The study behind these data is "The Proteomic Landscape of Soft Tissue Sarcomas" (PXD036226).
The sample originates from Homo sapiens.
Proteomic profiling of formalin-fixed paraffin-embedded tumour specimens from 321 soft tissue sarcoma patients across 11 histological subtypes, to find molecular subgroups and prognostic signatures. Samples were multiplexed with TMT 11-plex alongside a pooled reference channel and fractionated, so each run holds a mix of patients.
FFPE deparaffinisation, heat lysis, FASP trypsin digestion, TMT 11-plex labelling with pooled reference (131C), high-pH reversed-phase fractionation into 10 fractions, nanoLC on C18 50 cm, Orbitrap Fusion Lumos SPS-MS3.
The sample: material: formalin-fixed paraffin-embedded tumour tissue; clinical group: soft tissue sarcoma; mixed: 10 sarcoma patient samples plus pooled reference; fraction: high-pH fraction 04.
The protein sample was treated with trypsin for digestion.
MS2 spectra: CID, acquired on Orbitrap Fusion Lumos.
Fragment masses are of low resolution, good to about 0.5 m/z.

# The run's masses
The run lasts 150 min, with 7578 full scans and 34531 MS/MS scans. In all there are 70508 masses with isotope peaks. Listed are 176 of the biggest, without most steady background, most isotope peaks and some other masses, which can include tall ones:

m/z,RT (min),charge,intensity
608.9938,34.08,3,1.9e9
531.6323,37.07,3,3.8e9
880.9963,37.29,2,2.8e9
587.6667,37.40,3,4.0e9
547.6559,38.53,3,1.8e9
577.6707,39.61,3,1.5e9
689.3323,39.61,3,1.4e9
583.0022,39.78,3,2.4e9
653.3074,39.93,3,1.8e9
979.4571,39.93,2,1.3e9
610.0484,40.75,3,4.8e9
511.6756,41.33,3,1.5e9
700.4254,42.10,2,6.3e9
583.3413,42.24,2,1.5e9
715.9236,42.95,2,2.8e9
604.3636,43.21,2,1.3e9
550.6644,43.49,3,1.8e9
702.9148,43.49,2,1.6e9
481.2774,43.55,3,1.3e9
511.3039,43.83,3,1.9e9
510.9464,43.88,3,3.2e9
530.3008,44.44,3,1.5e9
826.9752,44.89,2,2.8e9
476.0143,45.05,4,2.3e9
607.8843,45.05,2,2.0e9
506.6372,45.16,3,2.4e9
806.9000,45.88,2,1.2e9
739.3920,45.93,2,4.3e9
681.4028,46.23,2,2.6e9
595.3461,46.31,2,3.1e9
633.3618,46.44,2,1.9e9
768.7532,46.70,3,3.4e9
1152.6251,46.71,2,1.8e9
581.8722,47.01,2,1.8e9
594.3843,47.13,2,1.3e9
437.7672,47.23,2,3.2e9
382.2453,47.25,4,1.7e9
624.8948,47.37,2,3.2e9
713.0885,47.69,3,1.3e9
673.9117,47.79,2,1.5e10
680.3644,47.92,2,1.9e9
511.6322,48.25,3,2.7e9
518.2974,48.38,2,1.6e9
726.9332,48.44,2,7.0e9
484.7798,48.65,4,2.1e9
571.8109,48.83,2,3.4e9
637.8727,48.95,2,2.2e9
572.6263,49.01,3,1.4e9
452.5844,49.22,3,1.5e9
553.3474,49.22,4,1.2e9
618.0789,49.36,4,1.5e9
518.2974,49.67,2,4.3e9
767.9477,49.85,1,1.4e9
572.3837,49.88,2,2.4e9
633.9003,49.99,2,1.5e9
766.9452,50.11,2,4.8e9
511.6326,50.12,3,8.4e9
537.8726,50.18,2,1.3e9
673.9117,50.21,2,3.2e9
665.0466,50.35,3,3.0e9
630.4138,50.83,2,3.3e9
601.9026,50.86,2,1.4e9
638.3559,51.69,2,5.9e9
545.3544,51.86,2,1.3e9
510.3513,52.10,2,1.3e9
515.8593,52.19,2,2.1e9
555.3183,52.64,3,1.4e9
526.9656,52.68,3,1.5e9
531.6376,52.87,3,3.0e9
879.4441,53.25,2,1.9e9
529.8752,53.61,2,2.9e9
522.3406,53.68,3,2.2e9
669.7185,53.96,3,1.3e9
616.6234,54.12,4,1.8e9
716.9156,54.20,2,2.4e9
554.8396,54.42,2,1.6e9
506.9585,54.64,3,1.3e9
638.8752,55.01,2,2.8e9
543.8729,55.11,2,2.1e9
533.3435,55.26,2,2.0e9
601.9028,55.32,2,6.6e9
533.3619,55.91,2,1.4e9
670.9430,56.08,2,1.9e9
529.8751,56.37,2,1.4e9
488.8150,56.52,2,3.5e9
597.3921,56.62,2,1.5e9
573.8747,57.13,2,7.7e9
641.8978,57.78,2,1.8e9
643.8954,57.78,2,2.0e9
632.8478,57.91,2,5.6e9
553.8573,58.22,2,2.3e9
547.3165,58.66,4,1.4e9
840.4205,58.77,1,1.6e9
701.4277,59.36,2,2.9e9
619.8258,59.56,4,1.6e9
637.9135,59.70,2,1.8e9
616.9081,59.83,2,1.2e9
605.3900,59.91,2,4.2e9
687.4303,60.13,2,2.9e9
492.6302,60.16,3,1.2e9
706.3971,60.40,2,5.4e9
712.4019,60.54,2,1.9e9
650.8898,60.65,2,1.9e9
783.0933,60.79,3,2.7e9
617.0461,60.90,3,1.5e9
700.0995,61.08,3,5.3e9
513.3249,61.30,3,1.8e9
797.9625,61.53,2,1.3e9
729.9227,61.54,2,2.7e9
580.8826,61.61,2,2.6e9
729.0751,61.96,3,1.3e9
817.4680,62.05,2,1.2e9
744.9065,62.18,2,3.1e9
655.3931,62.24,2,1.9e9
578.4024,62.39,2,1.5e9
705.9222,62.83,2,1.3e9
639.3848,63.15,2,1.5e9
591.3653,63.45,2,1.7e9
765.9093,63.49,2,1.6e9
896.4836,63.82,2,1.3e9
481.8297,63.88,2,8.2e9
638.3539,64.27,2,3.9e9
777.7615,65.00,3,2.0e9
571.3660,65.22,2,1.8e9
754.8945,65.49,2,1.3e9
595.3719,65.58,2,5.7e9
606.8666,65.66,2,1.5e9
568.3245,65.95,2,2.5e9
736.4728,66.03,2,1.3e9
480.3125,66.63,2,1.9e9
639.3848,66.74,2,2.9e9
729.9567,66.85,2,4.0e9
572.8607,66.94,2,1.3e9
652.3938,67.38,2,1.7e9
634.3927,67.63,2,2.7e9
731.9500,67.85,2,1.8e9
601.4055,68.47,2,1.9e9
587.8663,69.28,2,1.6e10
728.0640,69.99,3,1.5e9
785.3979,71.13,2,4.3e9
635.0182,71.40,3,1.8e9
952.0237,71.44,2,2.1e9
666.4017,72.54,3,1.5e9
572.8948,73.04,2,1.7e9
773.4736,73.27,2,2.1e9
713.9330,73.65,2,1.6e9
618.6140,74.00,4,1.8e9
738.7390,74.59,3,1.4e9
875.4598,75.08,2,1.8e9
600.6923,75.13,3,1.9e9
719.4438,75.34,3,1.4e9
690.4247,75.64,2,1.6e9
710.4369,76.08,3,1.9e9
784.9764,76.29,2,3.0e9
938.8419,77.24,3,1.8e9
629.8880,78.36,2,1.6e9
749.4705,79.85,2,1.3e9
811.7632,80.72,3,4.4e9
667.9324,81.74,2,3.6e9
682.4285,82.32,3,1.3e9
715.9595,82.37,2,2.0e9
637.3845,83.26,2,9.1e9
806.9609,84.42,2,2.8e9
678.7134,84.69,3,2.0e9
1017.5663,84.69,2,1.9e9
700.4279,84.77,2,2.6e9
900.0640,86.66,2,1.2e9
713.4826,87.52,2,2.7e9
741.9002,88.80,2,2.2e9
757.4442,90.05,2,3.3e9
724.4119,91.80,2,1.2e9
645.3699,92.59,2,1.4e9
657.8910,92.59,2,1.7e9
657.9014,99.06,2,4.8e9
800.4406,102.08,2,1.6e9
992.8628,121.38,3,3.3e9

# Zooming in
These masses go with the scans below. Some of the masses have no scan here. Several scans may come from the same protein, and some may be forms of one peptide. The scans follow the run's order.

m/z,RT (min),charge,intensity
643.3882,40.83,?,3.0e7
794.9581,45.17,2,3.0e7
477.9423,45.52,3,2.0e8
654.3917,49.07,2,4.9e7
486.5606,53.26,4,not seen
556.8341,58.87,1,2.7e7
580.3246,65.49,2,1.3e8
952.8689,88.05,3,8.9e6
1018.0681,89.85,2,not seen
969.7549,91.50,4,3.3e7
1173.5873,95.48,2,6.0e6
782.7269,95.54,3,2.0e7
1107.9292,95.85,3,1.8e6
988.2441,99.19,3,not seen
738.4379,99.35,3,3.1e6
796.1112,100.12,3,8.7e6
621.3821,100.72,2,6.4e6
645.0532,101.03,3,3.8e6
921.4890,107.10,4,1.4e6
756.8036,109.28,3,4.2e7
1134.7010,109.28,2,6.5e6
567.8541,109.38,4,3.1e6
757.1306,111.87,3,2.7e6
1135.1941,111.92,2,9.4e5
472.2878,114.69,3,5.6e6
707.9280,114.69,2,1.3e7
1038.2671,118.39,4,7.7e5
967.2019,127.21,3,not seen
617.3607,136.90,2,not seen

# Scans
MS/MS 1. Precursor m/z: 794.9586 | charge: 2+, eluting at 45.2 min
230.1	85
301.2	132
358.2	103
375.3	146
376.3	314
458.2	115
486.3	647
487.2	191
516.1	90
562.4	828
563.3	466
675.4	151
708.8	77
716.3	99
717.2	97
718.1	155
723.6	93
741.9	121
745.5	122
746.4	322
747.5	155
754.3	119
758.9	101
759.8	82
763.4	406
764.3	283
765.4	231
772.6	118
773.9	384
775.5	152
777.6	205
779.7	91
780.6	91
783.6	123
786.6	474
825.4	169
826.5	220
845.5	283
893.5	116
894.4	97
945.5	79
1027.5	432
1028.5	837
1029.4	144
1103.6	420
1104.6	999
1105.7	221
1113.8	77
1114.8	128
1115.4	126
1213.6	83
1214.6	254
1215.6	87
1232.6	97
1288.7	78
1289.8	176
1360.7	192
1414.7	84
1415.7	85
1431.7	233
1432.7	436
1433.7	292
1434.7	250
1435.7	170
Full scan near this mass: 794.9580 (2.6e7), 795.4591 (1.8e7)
Likeliest peptide: [TMT6plex]-AGQPLESDSVK[TMT6plex]
Chance of being right: 99%
Competing matches: none in contention
Source protein: TBC1 domain family member 24 (TBC1D24, Q9ULP9)
Fragment assignments: y3 = 562.4, b3 = 486.3, b8 = 1027.5, y8 = 1103.6, y1 = 376.3, y9-NH3 = 1214.6, b3 iso1 = 487.2, b6 = 825.4, b1 = 301.2, y6 = 893.5, a3 = 458.2, b2 = 358.2, y9-NH3 iso1 = 1215.6, b10 = 1213.6, y10 = 1288.7

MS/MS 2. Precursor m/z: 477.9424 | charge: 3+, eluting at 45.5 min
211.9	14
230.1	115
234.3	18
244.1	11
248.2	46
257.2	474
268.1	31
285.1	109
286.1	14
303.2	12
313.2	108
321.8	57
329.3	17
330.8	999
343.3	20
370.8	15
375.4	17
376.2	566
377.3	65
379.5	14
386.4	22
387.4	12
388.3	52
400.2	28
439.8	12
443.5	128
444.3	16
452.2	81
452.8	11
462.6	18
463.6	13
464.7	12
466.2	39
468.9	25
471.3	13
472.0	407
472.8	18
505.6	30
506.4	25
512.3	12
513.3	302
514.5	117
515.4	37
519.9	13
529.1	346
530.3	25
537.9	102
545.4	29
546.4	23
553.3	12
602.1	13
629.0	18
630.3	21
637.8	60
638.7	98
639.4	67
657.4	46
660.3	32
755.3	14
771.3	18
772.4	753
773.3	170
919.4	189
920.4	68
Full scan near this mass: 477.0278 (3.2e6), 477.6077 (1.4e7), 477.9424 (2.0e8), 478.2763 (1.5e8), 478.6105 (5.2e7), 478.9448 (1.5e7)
Likeliest peptide: [TMT6plex]-IEVSNLDGSLR
Chance of being right: 80%
Competing matches: none in contention
Source protein: Low-density lipoprotein receptor-related protein 6 (LRP6, O75581), if the peptide is right
Fragment assignments: y6++ = 330.8, b5 = 772.4, b8++ = 529.1, b5 iso1 = 773.3, b6++ = 443.5, y6-H2O++ = 321.8, y6 = 660.3, y10++ = 545.4

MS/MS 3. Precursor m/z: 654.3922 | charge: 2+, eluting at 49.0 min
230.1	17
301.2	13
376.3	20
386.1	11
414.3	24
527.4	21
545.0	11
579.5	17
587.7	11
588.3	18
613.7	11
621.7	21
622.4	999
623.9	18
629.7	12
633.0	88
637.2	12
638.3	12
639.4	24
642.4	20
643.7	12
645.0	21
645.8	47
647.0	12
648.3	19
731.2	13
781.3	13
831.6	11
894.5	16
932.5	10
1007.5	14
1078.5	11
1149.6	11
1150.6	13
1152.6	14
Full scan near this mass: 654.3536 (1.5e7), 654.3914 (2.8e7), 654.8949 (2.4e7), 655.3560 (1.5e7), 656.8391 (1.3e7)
Likeliest peptide: [TMT6plex]-ALIEM[Oxidation]EK[TMT6plex]
Chance of being right: 65%
Competing matches: none in contention
Source protein: Non-POU domain-containing octamer-binding protein (NONO, Q15233), if the peptide is right
Fragment assignments: b2 = 414.3, b4-NH3 = 639.4, b3 = 527.4, y1 = 376.3, b6 = 932.5

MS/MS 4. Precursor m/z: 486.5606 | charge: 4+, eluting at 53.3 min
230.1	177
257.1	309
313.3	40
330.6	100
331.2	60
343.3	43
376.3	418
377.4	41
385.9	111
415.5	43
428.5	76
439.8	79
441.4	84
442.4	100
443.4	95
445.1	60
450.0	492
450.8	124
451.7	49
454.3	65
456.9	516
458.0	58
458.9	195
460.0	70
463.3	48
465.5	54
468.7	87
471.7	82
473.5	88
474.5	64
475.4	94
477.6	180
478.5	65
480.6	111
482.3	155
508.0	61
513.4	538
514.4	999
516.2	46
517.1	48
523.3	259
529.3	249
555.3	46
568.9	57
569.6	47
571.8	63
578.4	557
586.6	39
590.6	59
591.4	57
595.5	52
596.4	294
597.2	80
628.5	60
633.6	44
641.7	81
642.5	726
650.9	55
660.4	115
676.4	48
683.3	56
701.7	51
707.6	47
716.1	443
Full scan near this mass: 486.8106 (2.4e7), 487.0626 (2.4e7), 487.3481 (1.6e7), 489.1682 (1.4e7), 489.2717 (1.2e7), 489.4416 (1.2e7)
Likeliest peptide: [TMT6plex]-LVIK[TMT6plex]N[Deamidated]QQFHK[TMT6plex]
Chance of being right: 95%
Competing matches: none in contention
Source protein: Non-POU domain-containing octamer-binding protein (NONO, Q15233)
Fragment assignments: b5++ = 514.4, b7++ or y3-H2O = 642.5, b6++ = 578.4, y2 = 513.4, b4++ = 456.9, b8++ = 716.1, y1 = 376.3, y2++ = 257.1, y5++ = 458.9, p-H2O++++ = 482.3, y3 = 660.4, b2 = 442.4, b1 = 343.3, y1 iso1 = 377.4

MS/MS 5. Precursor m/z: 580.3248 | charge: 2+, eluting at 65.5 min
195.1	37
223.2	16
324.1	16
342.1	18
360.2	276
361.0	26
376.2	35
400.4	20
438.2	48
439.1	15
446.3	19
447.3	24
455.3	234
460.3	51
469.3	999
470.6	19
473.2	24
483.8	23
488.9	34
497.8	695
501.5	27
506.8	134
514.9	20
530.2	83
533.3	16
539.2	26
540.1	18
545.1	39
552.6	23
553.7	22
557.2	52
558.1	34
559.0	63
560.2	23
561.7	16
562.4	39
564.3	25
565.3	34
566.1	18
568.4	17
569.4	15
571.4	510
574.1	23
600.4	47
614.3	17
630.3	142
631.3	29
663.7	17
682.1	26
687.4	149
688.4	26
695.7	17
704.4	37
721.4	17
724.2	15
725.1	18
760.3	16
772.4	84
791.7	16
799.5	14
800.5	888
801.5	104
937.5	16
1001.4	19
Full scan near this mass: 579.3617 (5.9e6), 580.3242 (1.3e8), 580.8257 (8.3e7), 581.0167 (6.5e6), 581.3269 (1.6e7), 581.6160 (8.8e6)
Likeliest peptide: [TMT6plex]-GLTEGLHGF
Chance of being right: 99%
Competing matches: none in contention
Source protein: Superoxide dismutase [Cu-Zn] (SOD1, P00441)
Fragment assignments: b7++ = 469.3, b6 = 800.5, b8++ = 497.8, p-H2O++ = 571.4, y3 = 360.2, y4-H2O = 455.3, b5 = 687.4, b4 = 630.3, b6 iso1 = 801.5, a6 = 772.4, y5 = 530.2, b4 iso1 = 631.3, b3 = 501.5, b5 iso1 = 688.4, y3 iso1 = 361.0, y4 = 473.2

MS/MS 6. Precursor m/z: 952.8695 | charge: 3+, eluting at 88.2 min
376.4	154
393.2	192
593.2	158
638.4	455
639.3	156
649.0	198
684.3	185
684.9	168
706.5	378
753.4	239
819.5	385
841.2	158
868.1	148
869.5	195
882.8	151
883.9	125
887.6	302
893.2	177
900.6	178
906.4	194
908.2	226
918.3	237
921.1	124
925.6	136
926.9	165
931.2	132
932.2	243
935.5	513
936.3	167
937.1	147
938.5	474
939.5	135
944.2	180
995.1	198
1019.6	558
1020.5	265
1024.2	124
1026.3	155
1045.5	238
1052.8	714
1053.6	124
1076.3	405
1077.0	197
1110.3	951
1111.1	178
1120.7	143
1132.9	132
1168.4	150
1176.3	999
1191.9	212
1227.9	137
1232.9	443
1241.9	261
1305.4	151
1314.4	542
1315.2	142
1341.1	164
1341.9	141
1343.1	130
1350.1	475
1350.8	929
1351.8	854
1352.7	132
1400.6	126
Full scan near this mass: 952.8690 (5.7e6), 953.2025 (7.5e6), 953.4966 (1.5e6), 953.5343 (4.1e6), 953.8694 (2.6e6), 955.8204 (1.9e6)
Likeliest peptide: not identified

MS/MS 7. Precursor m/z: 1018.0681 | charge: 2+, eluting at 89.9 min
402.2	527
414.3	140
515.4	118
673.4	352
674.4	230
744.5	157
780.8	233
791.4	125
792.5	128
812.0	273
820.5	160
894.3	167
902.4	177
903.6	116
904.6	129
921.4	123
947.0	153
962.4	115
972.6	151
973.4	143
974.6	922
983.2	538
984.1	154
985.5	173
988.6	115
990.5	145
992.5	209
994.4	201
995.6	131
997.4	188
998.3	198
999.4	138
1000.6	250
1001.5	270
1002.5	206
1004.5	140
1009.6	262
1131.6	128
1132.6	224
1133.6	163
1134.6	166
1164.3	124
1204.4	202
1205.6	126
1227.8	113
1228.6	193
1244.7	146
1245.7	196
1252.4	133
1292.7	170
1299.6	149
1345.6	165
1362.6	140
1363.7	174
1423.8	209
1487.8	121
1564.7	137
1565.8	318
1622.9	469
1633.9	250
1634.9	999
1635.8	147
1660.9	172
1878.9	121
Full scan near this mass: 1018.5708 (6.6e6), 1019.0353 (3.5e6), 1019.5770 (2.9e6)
Likeliest peptide: [TMT6plex]-GN[Deamidated]FLELSAAASAPAEK[TMT6plex]
Chance of being right: 85%
Competing matches: none in contention
Source protein: von Willebrand factor A domain-containing protein 1 (VWA1, Q6PCB0)
Fragment assignments: b7-NH3 = 974.6, b2 = 402.2, y4 = 673.4, y14 = 1633.9, y7 = 902.4, b12-NH3 = 1345.6, y5 = 744.5, y11 = 1244.7, b12 = 1362.6, b6 = 904.6, y10 = 1131.6, b5 = 791.4, y7 iso1 = 903.6

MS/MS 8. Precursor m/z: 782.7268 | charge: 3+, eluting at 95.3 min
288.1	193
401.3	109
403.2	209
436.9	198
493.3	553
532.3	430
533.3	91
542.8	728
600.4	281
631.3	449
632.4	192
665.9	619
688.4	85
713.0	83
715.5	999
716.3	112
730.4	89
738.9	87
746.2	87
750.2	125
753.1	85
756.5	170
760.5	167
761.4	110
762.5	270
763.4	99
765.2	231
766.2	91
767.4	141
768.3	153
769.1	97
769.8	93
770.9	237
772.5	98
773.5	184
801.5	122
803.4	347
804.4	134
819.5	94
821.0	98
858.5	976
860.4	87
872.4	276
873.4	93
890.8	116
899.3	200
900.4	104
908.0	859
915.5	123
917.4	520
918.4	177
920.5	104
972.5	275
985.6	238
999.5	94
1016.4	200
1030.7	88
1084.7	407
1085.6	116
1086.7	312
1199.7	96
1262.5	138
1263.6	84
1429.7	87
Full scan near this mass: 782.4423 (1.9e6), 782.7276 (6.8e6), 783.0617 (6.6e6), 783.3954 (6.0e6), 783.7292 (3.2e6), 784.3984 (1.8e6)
Likeliest peptide: [TMT6plex]-DQQEAALVDMVNDGVEDLR
Chance of being right: 99%
Competing matches: none in contention
Source protein: Glutathione S-transferase P (GSTP1, P09211)
Fragment assignments: b11++ = 715.5, b14++ = 858.5, b15++ = 908.0, b8++ = 542.8, b10++ = 665.9, b7++ = 493.3, y8 = 917.4, y5 = 631.3, y4 = 532.3, b8 = 1084.7, y7 = 803.4, b18++ = 1086.7, b9++ = 600.4, b6 = 872.4, b16++ = 972.5, b7 = 985.6, y3 = 403.2, y9 = 1016.4, y2 = 288.1, y5 iso1 = 632.4, y14++ = 773.5, y8 iso1 = 918.4, y11 = 1262.5, y7 iso1 = 804.4, b5 = 801.5, b8 iso1 = 1085.6, b12++ = 772.5, b13-H2O++ = 821.0, b9 = 1199.7, y9-NH3 = 999.5, y4 iso1 = 533.3, b4 = 730.4, b11 = 1429.7, y6 = 688.4, y11 iso1 = 1263.6

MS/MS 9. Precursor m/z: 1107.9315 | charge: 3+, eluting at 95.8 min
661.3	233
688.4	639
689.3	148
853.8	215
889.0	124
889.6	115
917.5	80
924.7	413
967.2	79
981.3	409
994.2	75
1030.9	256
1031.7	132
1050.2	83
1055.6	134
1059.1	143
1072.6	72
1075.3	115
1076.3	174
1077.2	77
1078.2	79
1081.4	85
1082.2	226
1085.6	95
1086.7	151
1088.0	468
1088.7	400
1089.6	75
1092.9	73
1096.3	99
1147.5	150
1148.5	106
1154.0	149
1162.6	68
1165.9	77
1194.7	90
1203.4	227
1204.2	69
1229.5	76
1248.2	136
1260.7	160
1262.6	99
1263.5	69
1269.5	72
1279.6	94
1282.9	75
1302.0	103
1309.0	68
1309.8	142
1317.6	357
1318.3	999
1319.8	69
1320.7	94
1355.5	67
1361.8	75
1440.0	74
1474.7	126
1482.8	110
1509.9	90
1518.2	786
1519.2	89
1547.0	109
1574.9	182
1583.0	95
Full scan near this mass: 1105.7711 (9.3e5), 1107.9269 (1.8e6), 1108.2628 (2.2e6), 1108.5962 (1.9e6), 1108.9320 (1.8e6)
Likeliest peptide: no reliable match

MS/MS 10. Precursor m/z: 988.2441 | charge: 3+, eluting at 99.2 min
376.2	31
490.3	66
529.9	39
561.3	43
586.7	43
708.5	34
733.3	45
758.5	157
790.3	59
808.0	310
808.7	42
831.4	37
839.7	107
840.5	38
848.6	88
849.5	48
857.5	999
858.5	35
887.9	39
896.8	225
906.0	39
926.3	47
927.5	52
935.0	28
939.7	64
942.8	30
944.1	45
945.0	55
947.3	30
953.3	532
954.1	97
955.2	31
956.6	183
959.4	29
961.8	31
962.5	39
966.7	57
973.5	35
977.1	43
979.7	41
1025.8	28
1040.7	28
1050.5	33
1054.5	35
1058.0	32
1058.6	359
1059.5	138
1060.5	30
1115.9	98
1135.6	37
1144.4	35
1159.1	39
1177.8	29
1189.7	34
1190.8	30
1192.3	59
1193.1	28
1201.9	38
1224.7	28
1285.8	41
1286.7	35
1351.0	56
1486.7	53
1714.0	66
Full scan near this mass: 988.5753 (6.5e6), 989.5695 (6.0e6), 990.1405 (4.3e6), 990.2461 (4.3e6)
Likeliest peptide: [TMT6plex]-LK[TMT6plex]AFLASPEYVNLPIN[Deamidated]GN[Deamidated]GK[TMT6plex]Q
Chance of being right: 98%
Competing matches: none in contention
Source protein: Glutathione S-transferase P (GSTP1, P09211)
Fragment assignments: b13++ = 953.3, y8 = 1058.6, b12++ = 896.8, y8 iso1 = 1059.5, b11++ = 839.7, b16++ = 1115.9, y6 = 848.6, b10++ = 790.3, y16++ = 966.7, y6 iso1 = 849.5, y5 = 733.3, y3 = 561.3, y10 = 1285.8, y8++ = 529.9, b18++ = 1201.9, y6-NH3 = 831.4, b17++ = 1144.4, b7 = 1189.7, b9++ = 708.5, b7 iso1 = 1190.8

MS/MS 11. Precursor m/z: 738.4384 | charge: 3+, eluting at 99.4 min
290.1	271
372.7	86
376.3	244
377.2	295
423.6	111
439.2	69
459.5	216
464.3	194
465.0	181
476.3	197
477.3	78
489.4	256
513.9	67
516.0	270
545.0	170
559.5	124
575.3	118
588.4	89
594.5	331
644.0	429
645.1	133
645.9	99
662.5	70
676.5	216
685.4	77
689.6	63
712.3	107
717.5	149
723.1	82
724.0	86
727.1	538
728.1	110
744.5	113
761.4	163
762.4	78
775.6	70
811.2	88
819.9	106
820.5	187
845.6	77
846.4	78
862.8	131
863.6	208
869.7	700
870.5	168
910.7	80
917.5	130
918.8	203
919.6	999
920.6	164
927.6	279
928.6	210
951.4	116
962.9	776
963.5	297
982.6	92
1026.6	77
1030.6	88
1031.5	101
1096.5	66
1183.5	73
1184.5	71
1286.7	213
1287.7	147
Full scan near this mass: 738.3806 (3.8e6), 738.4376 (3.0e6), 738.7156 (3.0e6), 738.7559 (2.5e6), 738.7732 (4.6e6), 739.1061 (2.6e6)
Likeliest peptide: [TMT6plex]-NTDSDVNLVVPLEVIK[TMT6plex]
Chance of being right: 90%
Competing matches: none in contention
Source protein: Cap-specific mRNA (nucleoside-2'-O-)-methyltransferase 1 (CMTR1, Q8N1G2)
Fragment assignments: b15++ = 919.6, b10++ = 644.0, b9++ = 594.5, y6 = 927.6, y2 = 489.4, y1 = 376.3, b10 = 1286.7, y6 iso1 = 928.6, y6++ = 464.3, b8++ = 545.0, y4 = 717.5, b10 iso1 = 1287.7, y3 = 588.4, b15-H2O++ or y6-NH3 = 910.7, y7 = 1026.6, y7++ = 513.9

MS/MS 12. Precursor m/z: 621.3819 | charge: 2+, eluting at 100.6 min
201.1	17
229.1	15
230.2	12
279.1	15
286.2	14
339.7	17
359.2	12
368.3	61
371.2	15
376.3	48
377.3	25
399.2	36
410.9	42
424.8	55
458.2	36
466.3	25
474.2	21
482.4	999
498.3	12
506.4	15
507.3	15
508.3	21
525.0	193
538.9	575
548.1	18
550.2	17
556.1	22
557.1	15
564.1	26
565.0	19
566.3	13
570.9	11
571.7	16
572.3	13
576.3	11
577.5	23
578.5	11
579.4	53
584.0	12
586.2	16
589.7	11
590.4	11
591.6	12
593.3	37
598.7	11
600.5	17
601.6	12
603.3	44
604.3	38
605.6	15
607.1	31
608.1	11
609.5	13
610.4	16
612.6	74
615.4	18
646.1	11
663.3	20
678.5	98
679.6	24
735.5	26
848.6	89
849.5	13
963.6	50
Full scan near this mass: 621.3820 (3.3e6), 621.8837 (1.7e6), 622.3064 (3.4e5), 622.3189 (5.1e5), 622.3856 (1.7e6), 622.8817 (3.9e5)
Likeliest peptide: unidentified

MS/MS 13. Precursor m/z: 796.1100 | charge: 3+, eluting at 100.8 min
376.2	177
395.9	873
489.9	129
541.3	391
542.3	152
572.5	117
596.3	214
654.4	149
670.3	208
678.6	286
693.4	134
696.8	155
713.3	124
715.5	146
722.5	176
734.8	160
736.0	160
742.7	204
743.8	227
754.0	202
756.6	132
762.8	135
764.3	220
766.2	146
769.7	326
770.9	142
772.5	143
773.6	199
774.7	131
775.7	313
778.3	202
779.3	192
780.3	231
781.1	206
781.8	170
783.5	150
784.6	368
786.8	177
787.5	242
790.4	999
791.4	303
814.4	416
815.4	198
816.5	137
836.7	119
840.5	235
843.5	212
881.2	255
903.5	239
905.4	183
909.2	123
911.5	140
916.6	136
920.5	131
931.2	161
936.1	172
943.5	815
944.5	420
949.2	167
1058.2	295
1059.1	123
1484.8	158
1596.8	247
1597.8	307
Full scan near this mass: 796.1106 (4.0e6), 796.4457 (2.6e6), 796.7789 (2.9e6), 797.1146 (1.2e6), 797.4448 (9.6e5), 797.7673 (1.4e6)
Likeliest peptide: [TMT6plex]-EIWGVEPSDLQIPPPNIPR
Chance of being right: 90%
Competing matches: none in contention
Source protein: Glycogen phosphorylase, brain form (PYGB, P11216)
Fragment assignments: y7++ = 395.9, b6 = 943.5, b5 = 814.4, b17++ = 1058.2, b10++ = 678.6, b12 = 1596.8, y8 = 903.5, y5 = 596.3, b5 iso1 = 815.4, y14++ = 786.8, y13++ = 722.5, b4 = 715.5, y7-H2O = 772.5, y6 = 693.4, y15++ = 836.7

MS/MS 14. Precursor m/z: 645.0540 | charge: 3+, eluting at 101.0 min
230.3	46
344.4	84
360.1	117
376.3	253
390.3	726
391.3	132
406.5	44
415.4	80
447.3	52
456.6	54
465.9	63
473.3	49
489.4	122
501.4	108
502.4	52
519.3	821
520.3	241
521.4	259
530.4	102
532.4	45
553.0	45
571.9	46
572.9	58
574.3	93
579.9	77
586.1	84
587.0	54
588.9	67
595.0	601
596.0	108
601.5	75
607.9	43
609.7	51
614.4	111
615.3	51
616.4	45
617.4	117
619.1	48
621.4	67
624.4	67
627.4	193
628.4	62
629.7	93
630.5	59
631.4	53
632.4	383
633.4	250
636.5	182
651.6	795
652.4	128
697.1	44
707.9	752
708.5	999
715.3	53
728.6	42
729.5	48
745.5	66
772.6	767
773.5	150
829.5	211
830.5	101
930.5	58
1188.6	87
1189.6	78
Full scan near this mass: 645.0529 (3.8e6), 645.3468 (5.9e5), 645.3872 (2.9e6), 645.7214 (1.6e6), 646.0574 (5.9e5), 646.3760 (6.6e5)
Likeliest peptide: [TMT6plex]-NLATTVTEEILE[Methyl]K[TMT6plex]
Chance of being right: 90%
Competing matches: none in contention
Source protein: Heterogeneous nuclear ribonucleoprotein R (HNRNPR, O43390)
Fragment assignments: y2 = 519.3, b10++ = 651.6, b11++ = 707.9, b9++ = 595.0, y3 = 632.4, b8-H2O++ = 521.4, y1 = 376.3, y2 iso1 = 520.3, b6 = 829.5, y3-H2O = 614.4, y2-H2O = 501.4, b8++ = 530.4, b6 iso1 = 830.5, b9 = 1188.6, b1 = 344.4, b9-H2O++ = 586.1, b6++ = 415.4, b9 iso1 = 1189.6, y4 = 745.5, b7++ = 465.9, b7 = 930.5, y7++ = 553.0, y4-NH3 = 728.6

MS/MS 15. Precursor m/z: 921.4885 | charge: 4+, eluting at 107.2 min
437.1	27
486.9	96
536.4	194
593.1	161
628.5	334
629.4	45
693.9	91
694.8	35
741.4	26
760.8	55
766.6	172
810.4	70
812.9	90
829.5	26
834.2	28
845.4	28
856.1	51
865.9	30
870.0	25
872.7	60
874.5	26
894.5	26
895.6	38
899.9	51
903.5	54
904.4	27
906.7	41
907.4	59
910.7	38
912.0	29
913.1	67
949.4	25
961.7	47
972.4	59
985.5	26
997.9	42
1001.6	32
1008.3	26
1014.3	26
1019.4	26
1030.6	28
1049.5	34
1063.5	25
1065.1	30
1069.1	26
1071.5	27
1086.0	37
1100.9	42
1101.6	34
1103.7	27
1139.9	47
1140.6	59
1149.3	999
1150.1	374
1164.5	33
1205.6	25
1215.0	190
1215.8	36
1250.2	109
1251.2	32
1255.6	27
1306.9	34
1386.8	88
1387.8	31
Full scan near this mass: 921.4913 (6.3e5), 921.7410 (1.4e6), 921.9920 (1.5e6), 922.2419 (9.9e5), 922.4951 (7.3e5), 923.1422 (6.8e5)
Likeliest peptide: [TMT6plex]-WLDTQVVLAMPYDTPVPGYK[TMT6plex]NNTVN[Deamidated]TMR
Chance of being right: 25%
Competing matches: [TMT6plex]-WLDTQVVLAMPYDTPVPGYK[TMT6plex]N[Deamidated]NTVNTMR, 20%; [TMT6plex]-WLDTQVVLAMPYDTPVPGYK[TMT6plex]NN[Deamidated]TVNTMR, 20%
Source protein: Glycogen phosphorylase, brain form (PYGB, P11216), if the peptide is right
Fragment assignments, assuming the first: y18++ = 1149.3, b9++ = 628.5, b7++ = 536.4, y19++ = 1215.0, y18+++ = 766.6, b8++ = 593.1, y20++ = 1250.2, b6++ = 486.9, b10++ = 693.9, y12++ = 812.9, b10 = 1386.8, b6 = 972.4, y15++ = 961.7, y21++ = 1306.9, b10 iso1 = 1387.8, b9 = 1255.6, b7 = 1071.5

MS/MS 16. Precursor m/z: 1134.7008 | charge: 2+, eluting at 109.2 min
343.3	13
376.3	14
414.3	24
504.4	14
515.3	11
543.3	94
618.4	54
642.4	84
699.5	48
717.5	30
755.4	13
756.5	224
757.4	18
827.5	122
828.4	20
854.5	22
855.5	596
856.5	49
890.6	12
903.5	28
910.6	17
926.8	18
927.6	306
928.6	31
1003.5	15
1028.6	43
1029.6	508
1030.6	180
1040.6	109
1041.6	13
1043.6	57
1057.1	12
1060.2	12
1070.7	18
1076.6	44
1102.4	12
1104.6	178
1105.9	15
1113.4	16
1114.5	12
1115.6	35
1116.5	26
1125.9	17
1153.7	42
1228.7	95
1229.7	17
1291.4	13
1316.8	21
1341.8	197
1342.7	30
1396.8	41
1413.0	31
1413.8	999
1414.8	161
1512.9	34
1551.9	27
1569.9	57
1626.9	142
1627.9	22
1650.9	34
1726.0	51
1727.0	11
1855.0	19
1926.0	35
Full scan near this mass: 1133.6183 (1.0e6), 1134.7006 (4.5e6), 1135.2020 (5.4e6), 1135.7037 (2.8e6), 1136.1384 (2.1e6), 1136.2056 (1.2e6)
Likeliest peptide: [TMT6plex]-IAEVGGVPYLLPLVNQK[TMT6plex]
Chance of being right: 99%
Competing matches: none in contention
Source protein: Ester hydrolase C11orf54 (C11orf54, Q9H0W9)
Fragment assignments: y10 = 1413.8, b7 = 855.5, y6 = 927.6, b6 = 756.5, b11 = 1341.8, y10 iso1 = 1414.8, y13 = 1626.9, a7 = 827.5, y7 = 1040.6, b10 = 1228.7, b3 = 543.3, b4 = 642.4, y12 = 1569.9, y3 = 618.4, y14 = 1726.0, b7 iso1 = 856.5, y8 = 1153.7, y10-NH3 = 1396.8, y16 = 1926.0, b9 = 1115.6, b14 = 1650.9, y11 = 1512.9, y6 iso1 = 928.6, b11 iso1 = 1342.7, y4 = 717.5, b13 = 1551.9, b9 iso1 = 1116.5, b2 = 414.3, y13 iso1 = 1627.9, y9 = 1316.8, b6 iso1 = 757.4, b10 iso1 = 1229.7, y1 = 376.3, y2 = 504.4, y7 iso1 = 1041.6, b1 = 343.3, y14 iso1 = 1727.0, a3 = 515.3

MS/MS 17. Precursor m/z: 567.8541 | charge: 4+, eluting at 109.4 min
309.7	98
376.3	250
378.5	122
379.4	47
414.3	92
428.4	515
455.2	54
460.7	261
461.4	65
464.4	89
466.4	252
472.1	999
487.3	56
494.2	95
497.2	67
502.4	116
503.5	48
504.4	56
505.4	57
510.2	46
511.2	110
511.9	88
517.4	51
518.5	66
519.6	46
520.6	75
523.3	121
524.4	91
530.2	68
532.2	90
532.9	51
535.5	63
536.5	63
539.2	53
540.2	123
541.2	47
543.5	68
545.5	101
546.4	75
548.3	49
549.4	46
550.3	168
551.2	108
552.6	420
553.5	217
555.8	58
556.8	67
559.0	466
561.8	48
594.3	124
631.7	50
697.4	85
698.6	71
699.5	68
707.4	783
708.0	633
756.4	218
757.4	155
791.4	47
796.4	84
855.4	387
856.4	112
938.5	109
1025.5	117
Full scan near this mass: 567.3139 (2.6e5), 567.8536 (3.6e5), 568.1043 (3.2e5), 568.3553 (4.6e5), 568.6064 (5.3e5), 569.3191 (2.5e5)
Same neutral mass as scan 16, in a different charge state and at about the same time. Recurring here: that scan's b2, b6, b7, y1 and y2.
Likeliest peptide: [TMT6plex]-IAEVGGVPYLLPLVNQK[TMT6plex]
Chance of being right: 99%
Competing matches: none in contention
Source protein: Ester hydrolase C11orf54 (C11orf54, Q9H0W9)
Fragment assignments: y10++ = 707.4, b7++ = 428.4, b7 = 855.4, y1 = 376.3, b6 = 756.4, b7 iso1 = 856.4, y3++ = 309.7, b2 = 414.3, y6++ = 464.4, y2-NH3 = 487.3, y2 = 504.4

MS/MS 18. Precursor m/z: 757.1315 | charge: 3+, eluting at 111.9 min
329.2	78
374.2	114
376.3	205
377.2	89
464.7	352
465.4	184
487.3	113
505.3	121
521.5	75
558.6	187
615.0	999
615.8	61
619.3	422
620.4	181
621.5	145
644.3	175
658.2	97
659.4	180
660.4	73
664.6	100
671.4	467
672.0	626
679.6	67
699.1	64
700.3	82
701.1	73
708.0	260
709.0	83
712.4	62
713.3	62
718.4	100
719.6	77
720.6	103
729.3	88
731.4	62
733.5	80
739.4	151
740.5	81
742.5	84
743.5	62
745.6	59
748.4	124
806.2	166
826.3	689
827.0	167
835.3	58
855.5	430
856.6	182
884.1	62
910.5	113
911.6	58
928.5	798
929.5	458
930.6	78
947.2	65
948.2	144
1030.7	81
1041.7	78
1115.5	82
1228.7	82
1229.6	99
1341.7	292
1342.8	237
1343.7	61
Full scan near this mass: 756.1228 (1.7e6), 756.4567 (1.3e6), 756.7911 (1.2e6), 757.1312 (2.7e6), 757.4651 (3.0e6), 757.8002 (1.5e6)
Relative to scan 17, the neutral mass is about 0.99 Da heavier. The peaks in common include scan 17's b7, y1 and y6++.
Likeliest peptide: [TMT6plex]-IAEVGGVPYLLPLVNQ[Deamidated]K[TMT6plex]
Chance of being right: 85%
Competing matches: [TMT6plex]-IAEVGGVPYLLPLVN[Deamidated]QK[TMT6plex], 15%
Source protein: Ester hydrolase C11orf54 (C11orf54, Q9H0W9)
Fragment assignments, assuming the first: b10++ = 615.0, y6 = 928.5, b14++ = 826.3, b11++ = 671.4, y6 iso1 = 929.5, b7 = 855.5, y3 = 619.3, y6++ = 464.7, b11 = 1341.7, y10++ = 708.0, b11 iso1 = 1342.8, y1 = 376.3, b9++ = 558.6, b7 iso1 = 856.6, y3 iso1 = 620.4, y9++ = 659.4, y2 = 505.3, y2-H2O = 487.3, y6-H2O = 910.5, y4 = 718.4, b9 = 1115.5, b10 = 1228.7, y7 = 1041.7, y7++ = 521.5, y10-H2O++ = 699.1

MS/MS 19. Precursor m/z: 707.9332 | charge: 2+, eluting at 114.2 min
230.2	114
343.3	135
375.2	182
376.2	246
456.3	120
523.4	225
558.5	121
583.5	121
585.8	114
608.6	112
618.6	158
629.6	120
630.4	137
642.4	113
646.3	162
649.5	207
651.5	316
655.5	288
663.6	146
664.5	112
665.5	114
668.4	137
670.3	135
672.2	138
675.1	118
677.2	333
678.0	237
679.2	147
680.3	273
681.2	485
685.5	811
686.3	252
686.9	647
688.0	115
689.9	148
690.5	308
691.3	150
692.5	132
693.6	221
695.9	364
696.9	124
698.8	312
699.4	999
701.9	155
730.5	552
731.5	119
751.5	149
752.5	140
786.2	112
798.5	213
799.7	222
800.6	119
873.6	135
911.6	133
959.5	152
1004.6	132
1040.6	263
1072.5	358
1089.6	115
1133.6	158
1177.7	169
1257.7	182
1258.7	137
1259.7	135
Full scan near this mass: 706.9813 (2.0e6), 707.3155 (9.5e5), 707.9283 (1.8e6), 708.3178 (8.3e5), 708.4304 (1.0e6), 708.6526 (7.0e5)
Likeliest peptide: [TMT6plex]-IINDLLQ[Deamidated]SLR
Chance of being right: 99%
Competing matches: none in contention
Source protein: Far upstream element-binding protein 2 (KHSRP, Q92945)
Fragment assignments: b4 = 685.5, y6 = 730.5, y9 = 1072.5, p-H2O++ = 698.8, b7 = 1040.6, b5 = 798.5, y3 = 375.2, y8 = 959.5, b4-NH3 = 668.4, b1 = 343.3, b6 = 911.6, b2 = 456.3, y6 iso1 = 731.5

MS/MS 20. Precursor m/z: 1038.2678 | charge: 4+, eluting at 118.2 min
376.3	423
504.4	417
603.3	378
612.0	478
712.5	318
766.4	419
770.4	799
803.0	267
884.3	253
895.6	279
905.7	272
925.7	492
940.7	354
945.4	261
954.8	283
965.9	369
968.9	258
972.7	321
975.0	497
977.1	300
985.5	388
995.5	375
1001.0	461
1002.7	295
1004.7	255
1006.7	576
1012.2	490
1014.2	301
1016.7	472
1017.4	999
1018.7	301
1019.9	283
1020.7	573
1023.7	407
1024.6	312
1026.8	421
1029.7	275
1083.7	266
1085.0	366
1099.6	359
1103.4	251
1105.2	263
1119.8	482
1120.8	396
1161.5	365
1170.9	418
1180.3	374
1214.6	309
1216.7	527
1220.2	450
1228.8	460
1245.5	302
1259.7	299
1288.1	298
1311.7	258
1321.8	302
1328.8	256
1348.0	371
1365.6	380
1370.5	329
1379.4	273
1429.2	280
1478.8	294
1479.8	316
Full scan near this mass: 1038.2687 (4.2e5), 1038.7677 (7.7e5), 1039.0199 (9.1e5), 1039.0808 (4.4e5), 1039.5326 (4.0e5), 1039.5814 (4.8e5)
Likeliest peptide: [TMT6plex]-LLNLSPQNLVDC[Carbamidomethyl]VSENDGC[Carbamidomethyl]GGGYMTNAFQYVQK[TMT6plex]
Chance of being right: 90%
Competing matches: none in contention
Source protein: Cathepsin K (CTSK, P43235)
Fragment assignments: b5 = 770.4, y18++ = 1119.8, y1 = 376.3, y4 = 766.4, y2 = 504.4, y3 = 603.3, b7 = 995.5, b18++ = 1099.6, b10 = 1321.8, y15++ = 977.1

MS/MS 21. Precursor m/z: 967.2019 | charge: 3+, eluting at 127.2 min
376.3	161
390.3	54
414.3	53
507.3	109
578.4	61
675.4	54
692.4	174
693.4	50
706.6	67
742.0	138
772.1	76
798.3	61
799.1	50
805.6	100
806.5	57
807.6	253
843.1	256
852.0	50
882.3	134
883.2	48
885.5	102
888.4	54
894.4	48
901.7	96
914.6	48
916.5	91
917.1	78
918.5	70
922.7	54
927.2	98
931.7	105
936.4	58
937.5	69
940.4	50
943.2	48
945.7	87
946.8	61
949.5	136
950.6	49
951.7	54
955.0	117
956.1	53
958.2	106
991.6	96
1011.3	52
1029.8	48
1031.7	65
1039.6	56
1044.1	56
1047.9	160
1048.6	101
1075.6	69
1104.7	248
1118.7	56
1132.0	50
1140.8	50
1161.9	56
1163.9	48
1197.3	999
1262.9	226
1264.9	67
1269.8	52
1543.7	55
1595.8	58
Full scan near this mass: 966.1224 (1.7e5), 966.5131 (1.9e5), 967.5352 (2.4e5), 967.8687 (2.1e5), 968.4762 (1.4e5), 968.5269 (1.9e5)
Likeliest peptide: [TMT6plex]-LAPAN[Deamidated]GMPTGENVISVAELINAMK[TMT6plex]
Chance of being right: 90%
Competing matches: none in contention
Source protein: Mitochondrial proton/calcium exchanger protein (LETM1, O95202)
Fragment assignments: b22++ = 1197.3, b20++ = 1104.7, b23++ = 1262.9, y4 = 692.4, y1 = 376.3, b19++ = 1047.9, b13++ = 742.0, y2 = 507.3, b7 = 885.5, y5 = 805.6, b17++ = 927.2, b18++ = 991.6, y6 = 918.5, y3 = 578.4, b14 = 1595.8, y5 iso1 = 806.5, y8 = 1118.7, y4-NH3 = 675.4, b2 = 414.3, b11 = 1269.8, y4 iso1 = 693.4

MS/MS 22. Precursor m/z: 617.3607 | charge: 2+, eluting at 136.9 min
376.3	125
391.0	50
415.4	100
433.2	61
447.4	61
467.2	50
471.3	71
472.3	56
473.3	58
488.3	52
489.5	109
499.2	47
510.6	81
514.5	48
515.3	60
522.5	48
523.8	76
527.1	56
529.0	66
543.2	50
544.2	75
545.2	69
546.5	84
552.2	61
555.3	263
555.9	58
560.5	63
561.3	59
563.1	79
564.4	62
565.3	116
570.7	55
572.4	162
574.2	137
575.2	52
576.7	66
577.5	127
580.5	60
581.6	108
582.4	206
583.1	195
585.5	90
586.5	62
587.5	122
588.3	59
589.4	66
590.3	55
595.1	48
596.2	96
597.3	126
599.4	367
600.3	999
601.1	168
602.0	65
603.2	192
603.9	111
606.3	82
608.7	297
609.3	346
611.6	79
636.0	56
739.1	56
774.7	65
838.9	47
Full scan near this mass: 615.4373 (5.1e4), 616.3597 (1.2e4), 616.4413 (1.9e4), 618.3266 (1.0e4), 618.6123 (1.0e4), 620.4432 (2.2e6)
Likeliest peptide: no peptide assigned

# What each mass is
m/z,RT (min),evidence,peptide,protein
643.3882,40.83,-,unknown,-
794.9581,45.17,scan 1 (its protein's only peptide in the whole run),[TMT6plex]-AGQPLESDSVK[TMT6plex],TBC1D24 (rests on one peptide)
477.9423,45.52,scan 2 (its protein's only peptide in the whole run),[TMT6plex]-IEVSNLDGSLR (uncertain),"LRP6, if the peptide is right (rests on one peptide)"
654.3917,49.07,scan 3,[TMT6plex]-ALIEM[Oxidation]EK[TMT6plex] (uncertain),"NONO, if the peptide is right"
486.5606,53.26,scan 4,[TMT6plex]-LVIK[TMT6plex]N[Deamidated]QQFHK[TMT6plex],NONO
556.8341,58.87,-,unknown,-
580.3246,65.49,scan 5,[TMT6plex]-GLTEGLHGF,SOD1
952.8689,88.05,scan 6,unknown,-
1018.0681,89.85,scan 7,[TMT6plex]-GN[Deamidated]FLELSAAASAPAEK[TMT6plex],VWA1
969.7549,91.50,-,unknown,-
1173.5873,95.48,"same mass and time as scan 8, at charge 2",[TMT6plex]-DQQEAALVDMVNDGVEDLR,GSTP1
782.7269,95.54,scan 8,[TMT6plex]-DQQEAALVDMVNDGVEDLR,GSTP1
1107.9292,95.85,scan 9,unknown,-
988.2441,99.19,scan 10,[TMT6plex]-LK[TMT6plex]AFLASPEYVNLPIN[Deamidated]GN[Deamidated]GK[TMT6plex]Q,GSTP1
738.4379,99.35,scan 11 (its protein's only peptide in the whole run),[TMT6plex]-NTDSDVNLVVPLEVIK[TMT6plex],CMTR1 (rests on one peptide)
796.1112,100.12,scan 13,[TMT6plex]-EIWGVEPSDLQIPPPNIPR,PYGB
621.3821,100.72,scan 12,unknown,-
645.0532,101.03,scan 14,[TMT6plex]-NLATTVTEEILE[Methyl]K[TMT6plex],HNRNPR
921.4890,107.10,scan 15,[TMT6plex]-WLDTQVVLAMPYDTPVPGYK[TMT6plex]NNTVN[Deamidated]TMR (only a guess),"PYGB, if the peptide is right"
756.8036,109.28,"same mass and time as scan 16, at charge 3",[TMT6plex]-IAEVGGVPYLLPLVNQK[TMT6plex],C11orf54
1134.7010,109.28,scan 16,[TMT6plex]-IAEVGGVPYLLPLVNQK[TMT6plex],C11orf54
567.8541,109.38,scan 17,[TMT6plex]-IAEVGGVPYLLPLVNQK[TMT6plex],C11orf54
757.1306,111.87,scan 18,[TMT6plex]-IAEVGGVPYLLPLVNQ[Deamidated]K[TMT6plex] (site uncertain),C11orf54
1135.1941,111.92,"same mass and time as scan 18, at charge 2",[TMT6plex]-IAEVGGVPYLLPLVNQ[Deamidated]K[TMT6plex] (site uncertain),C11orf54
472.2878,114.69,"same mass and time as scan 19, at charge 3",[TMT6plex]-IINDLLQ[Deamidated]SLR,KHSRP
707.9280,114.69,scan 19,[TMT6plex]-IINDLLQ[Deamidated]SLR,KHSRP
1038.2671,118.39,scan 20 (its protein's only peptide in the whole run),[TMT6plex]-LLNLSPQNLVDC[Carbamidomethyl]VSENDGC[Carbamidomethyl]GGGYMTNAFQYVQK[TMT6plex],CTSK (rests on one peptide)
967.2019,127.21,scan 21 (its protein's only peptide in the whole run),[TMT6plex]-LAPAN[Deamidated]GMPTGENVISVAELINAMK[TMT6plex],LETM1 (rests on one peptide)
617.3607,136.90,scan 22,unknown,-

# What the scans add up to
- Scans 8 and 10: 2 peptides of Glutathione S-transferase P (GSTP1, P09211). These scans cover residues 83-101 and 190-210 of its 210 residues.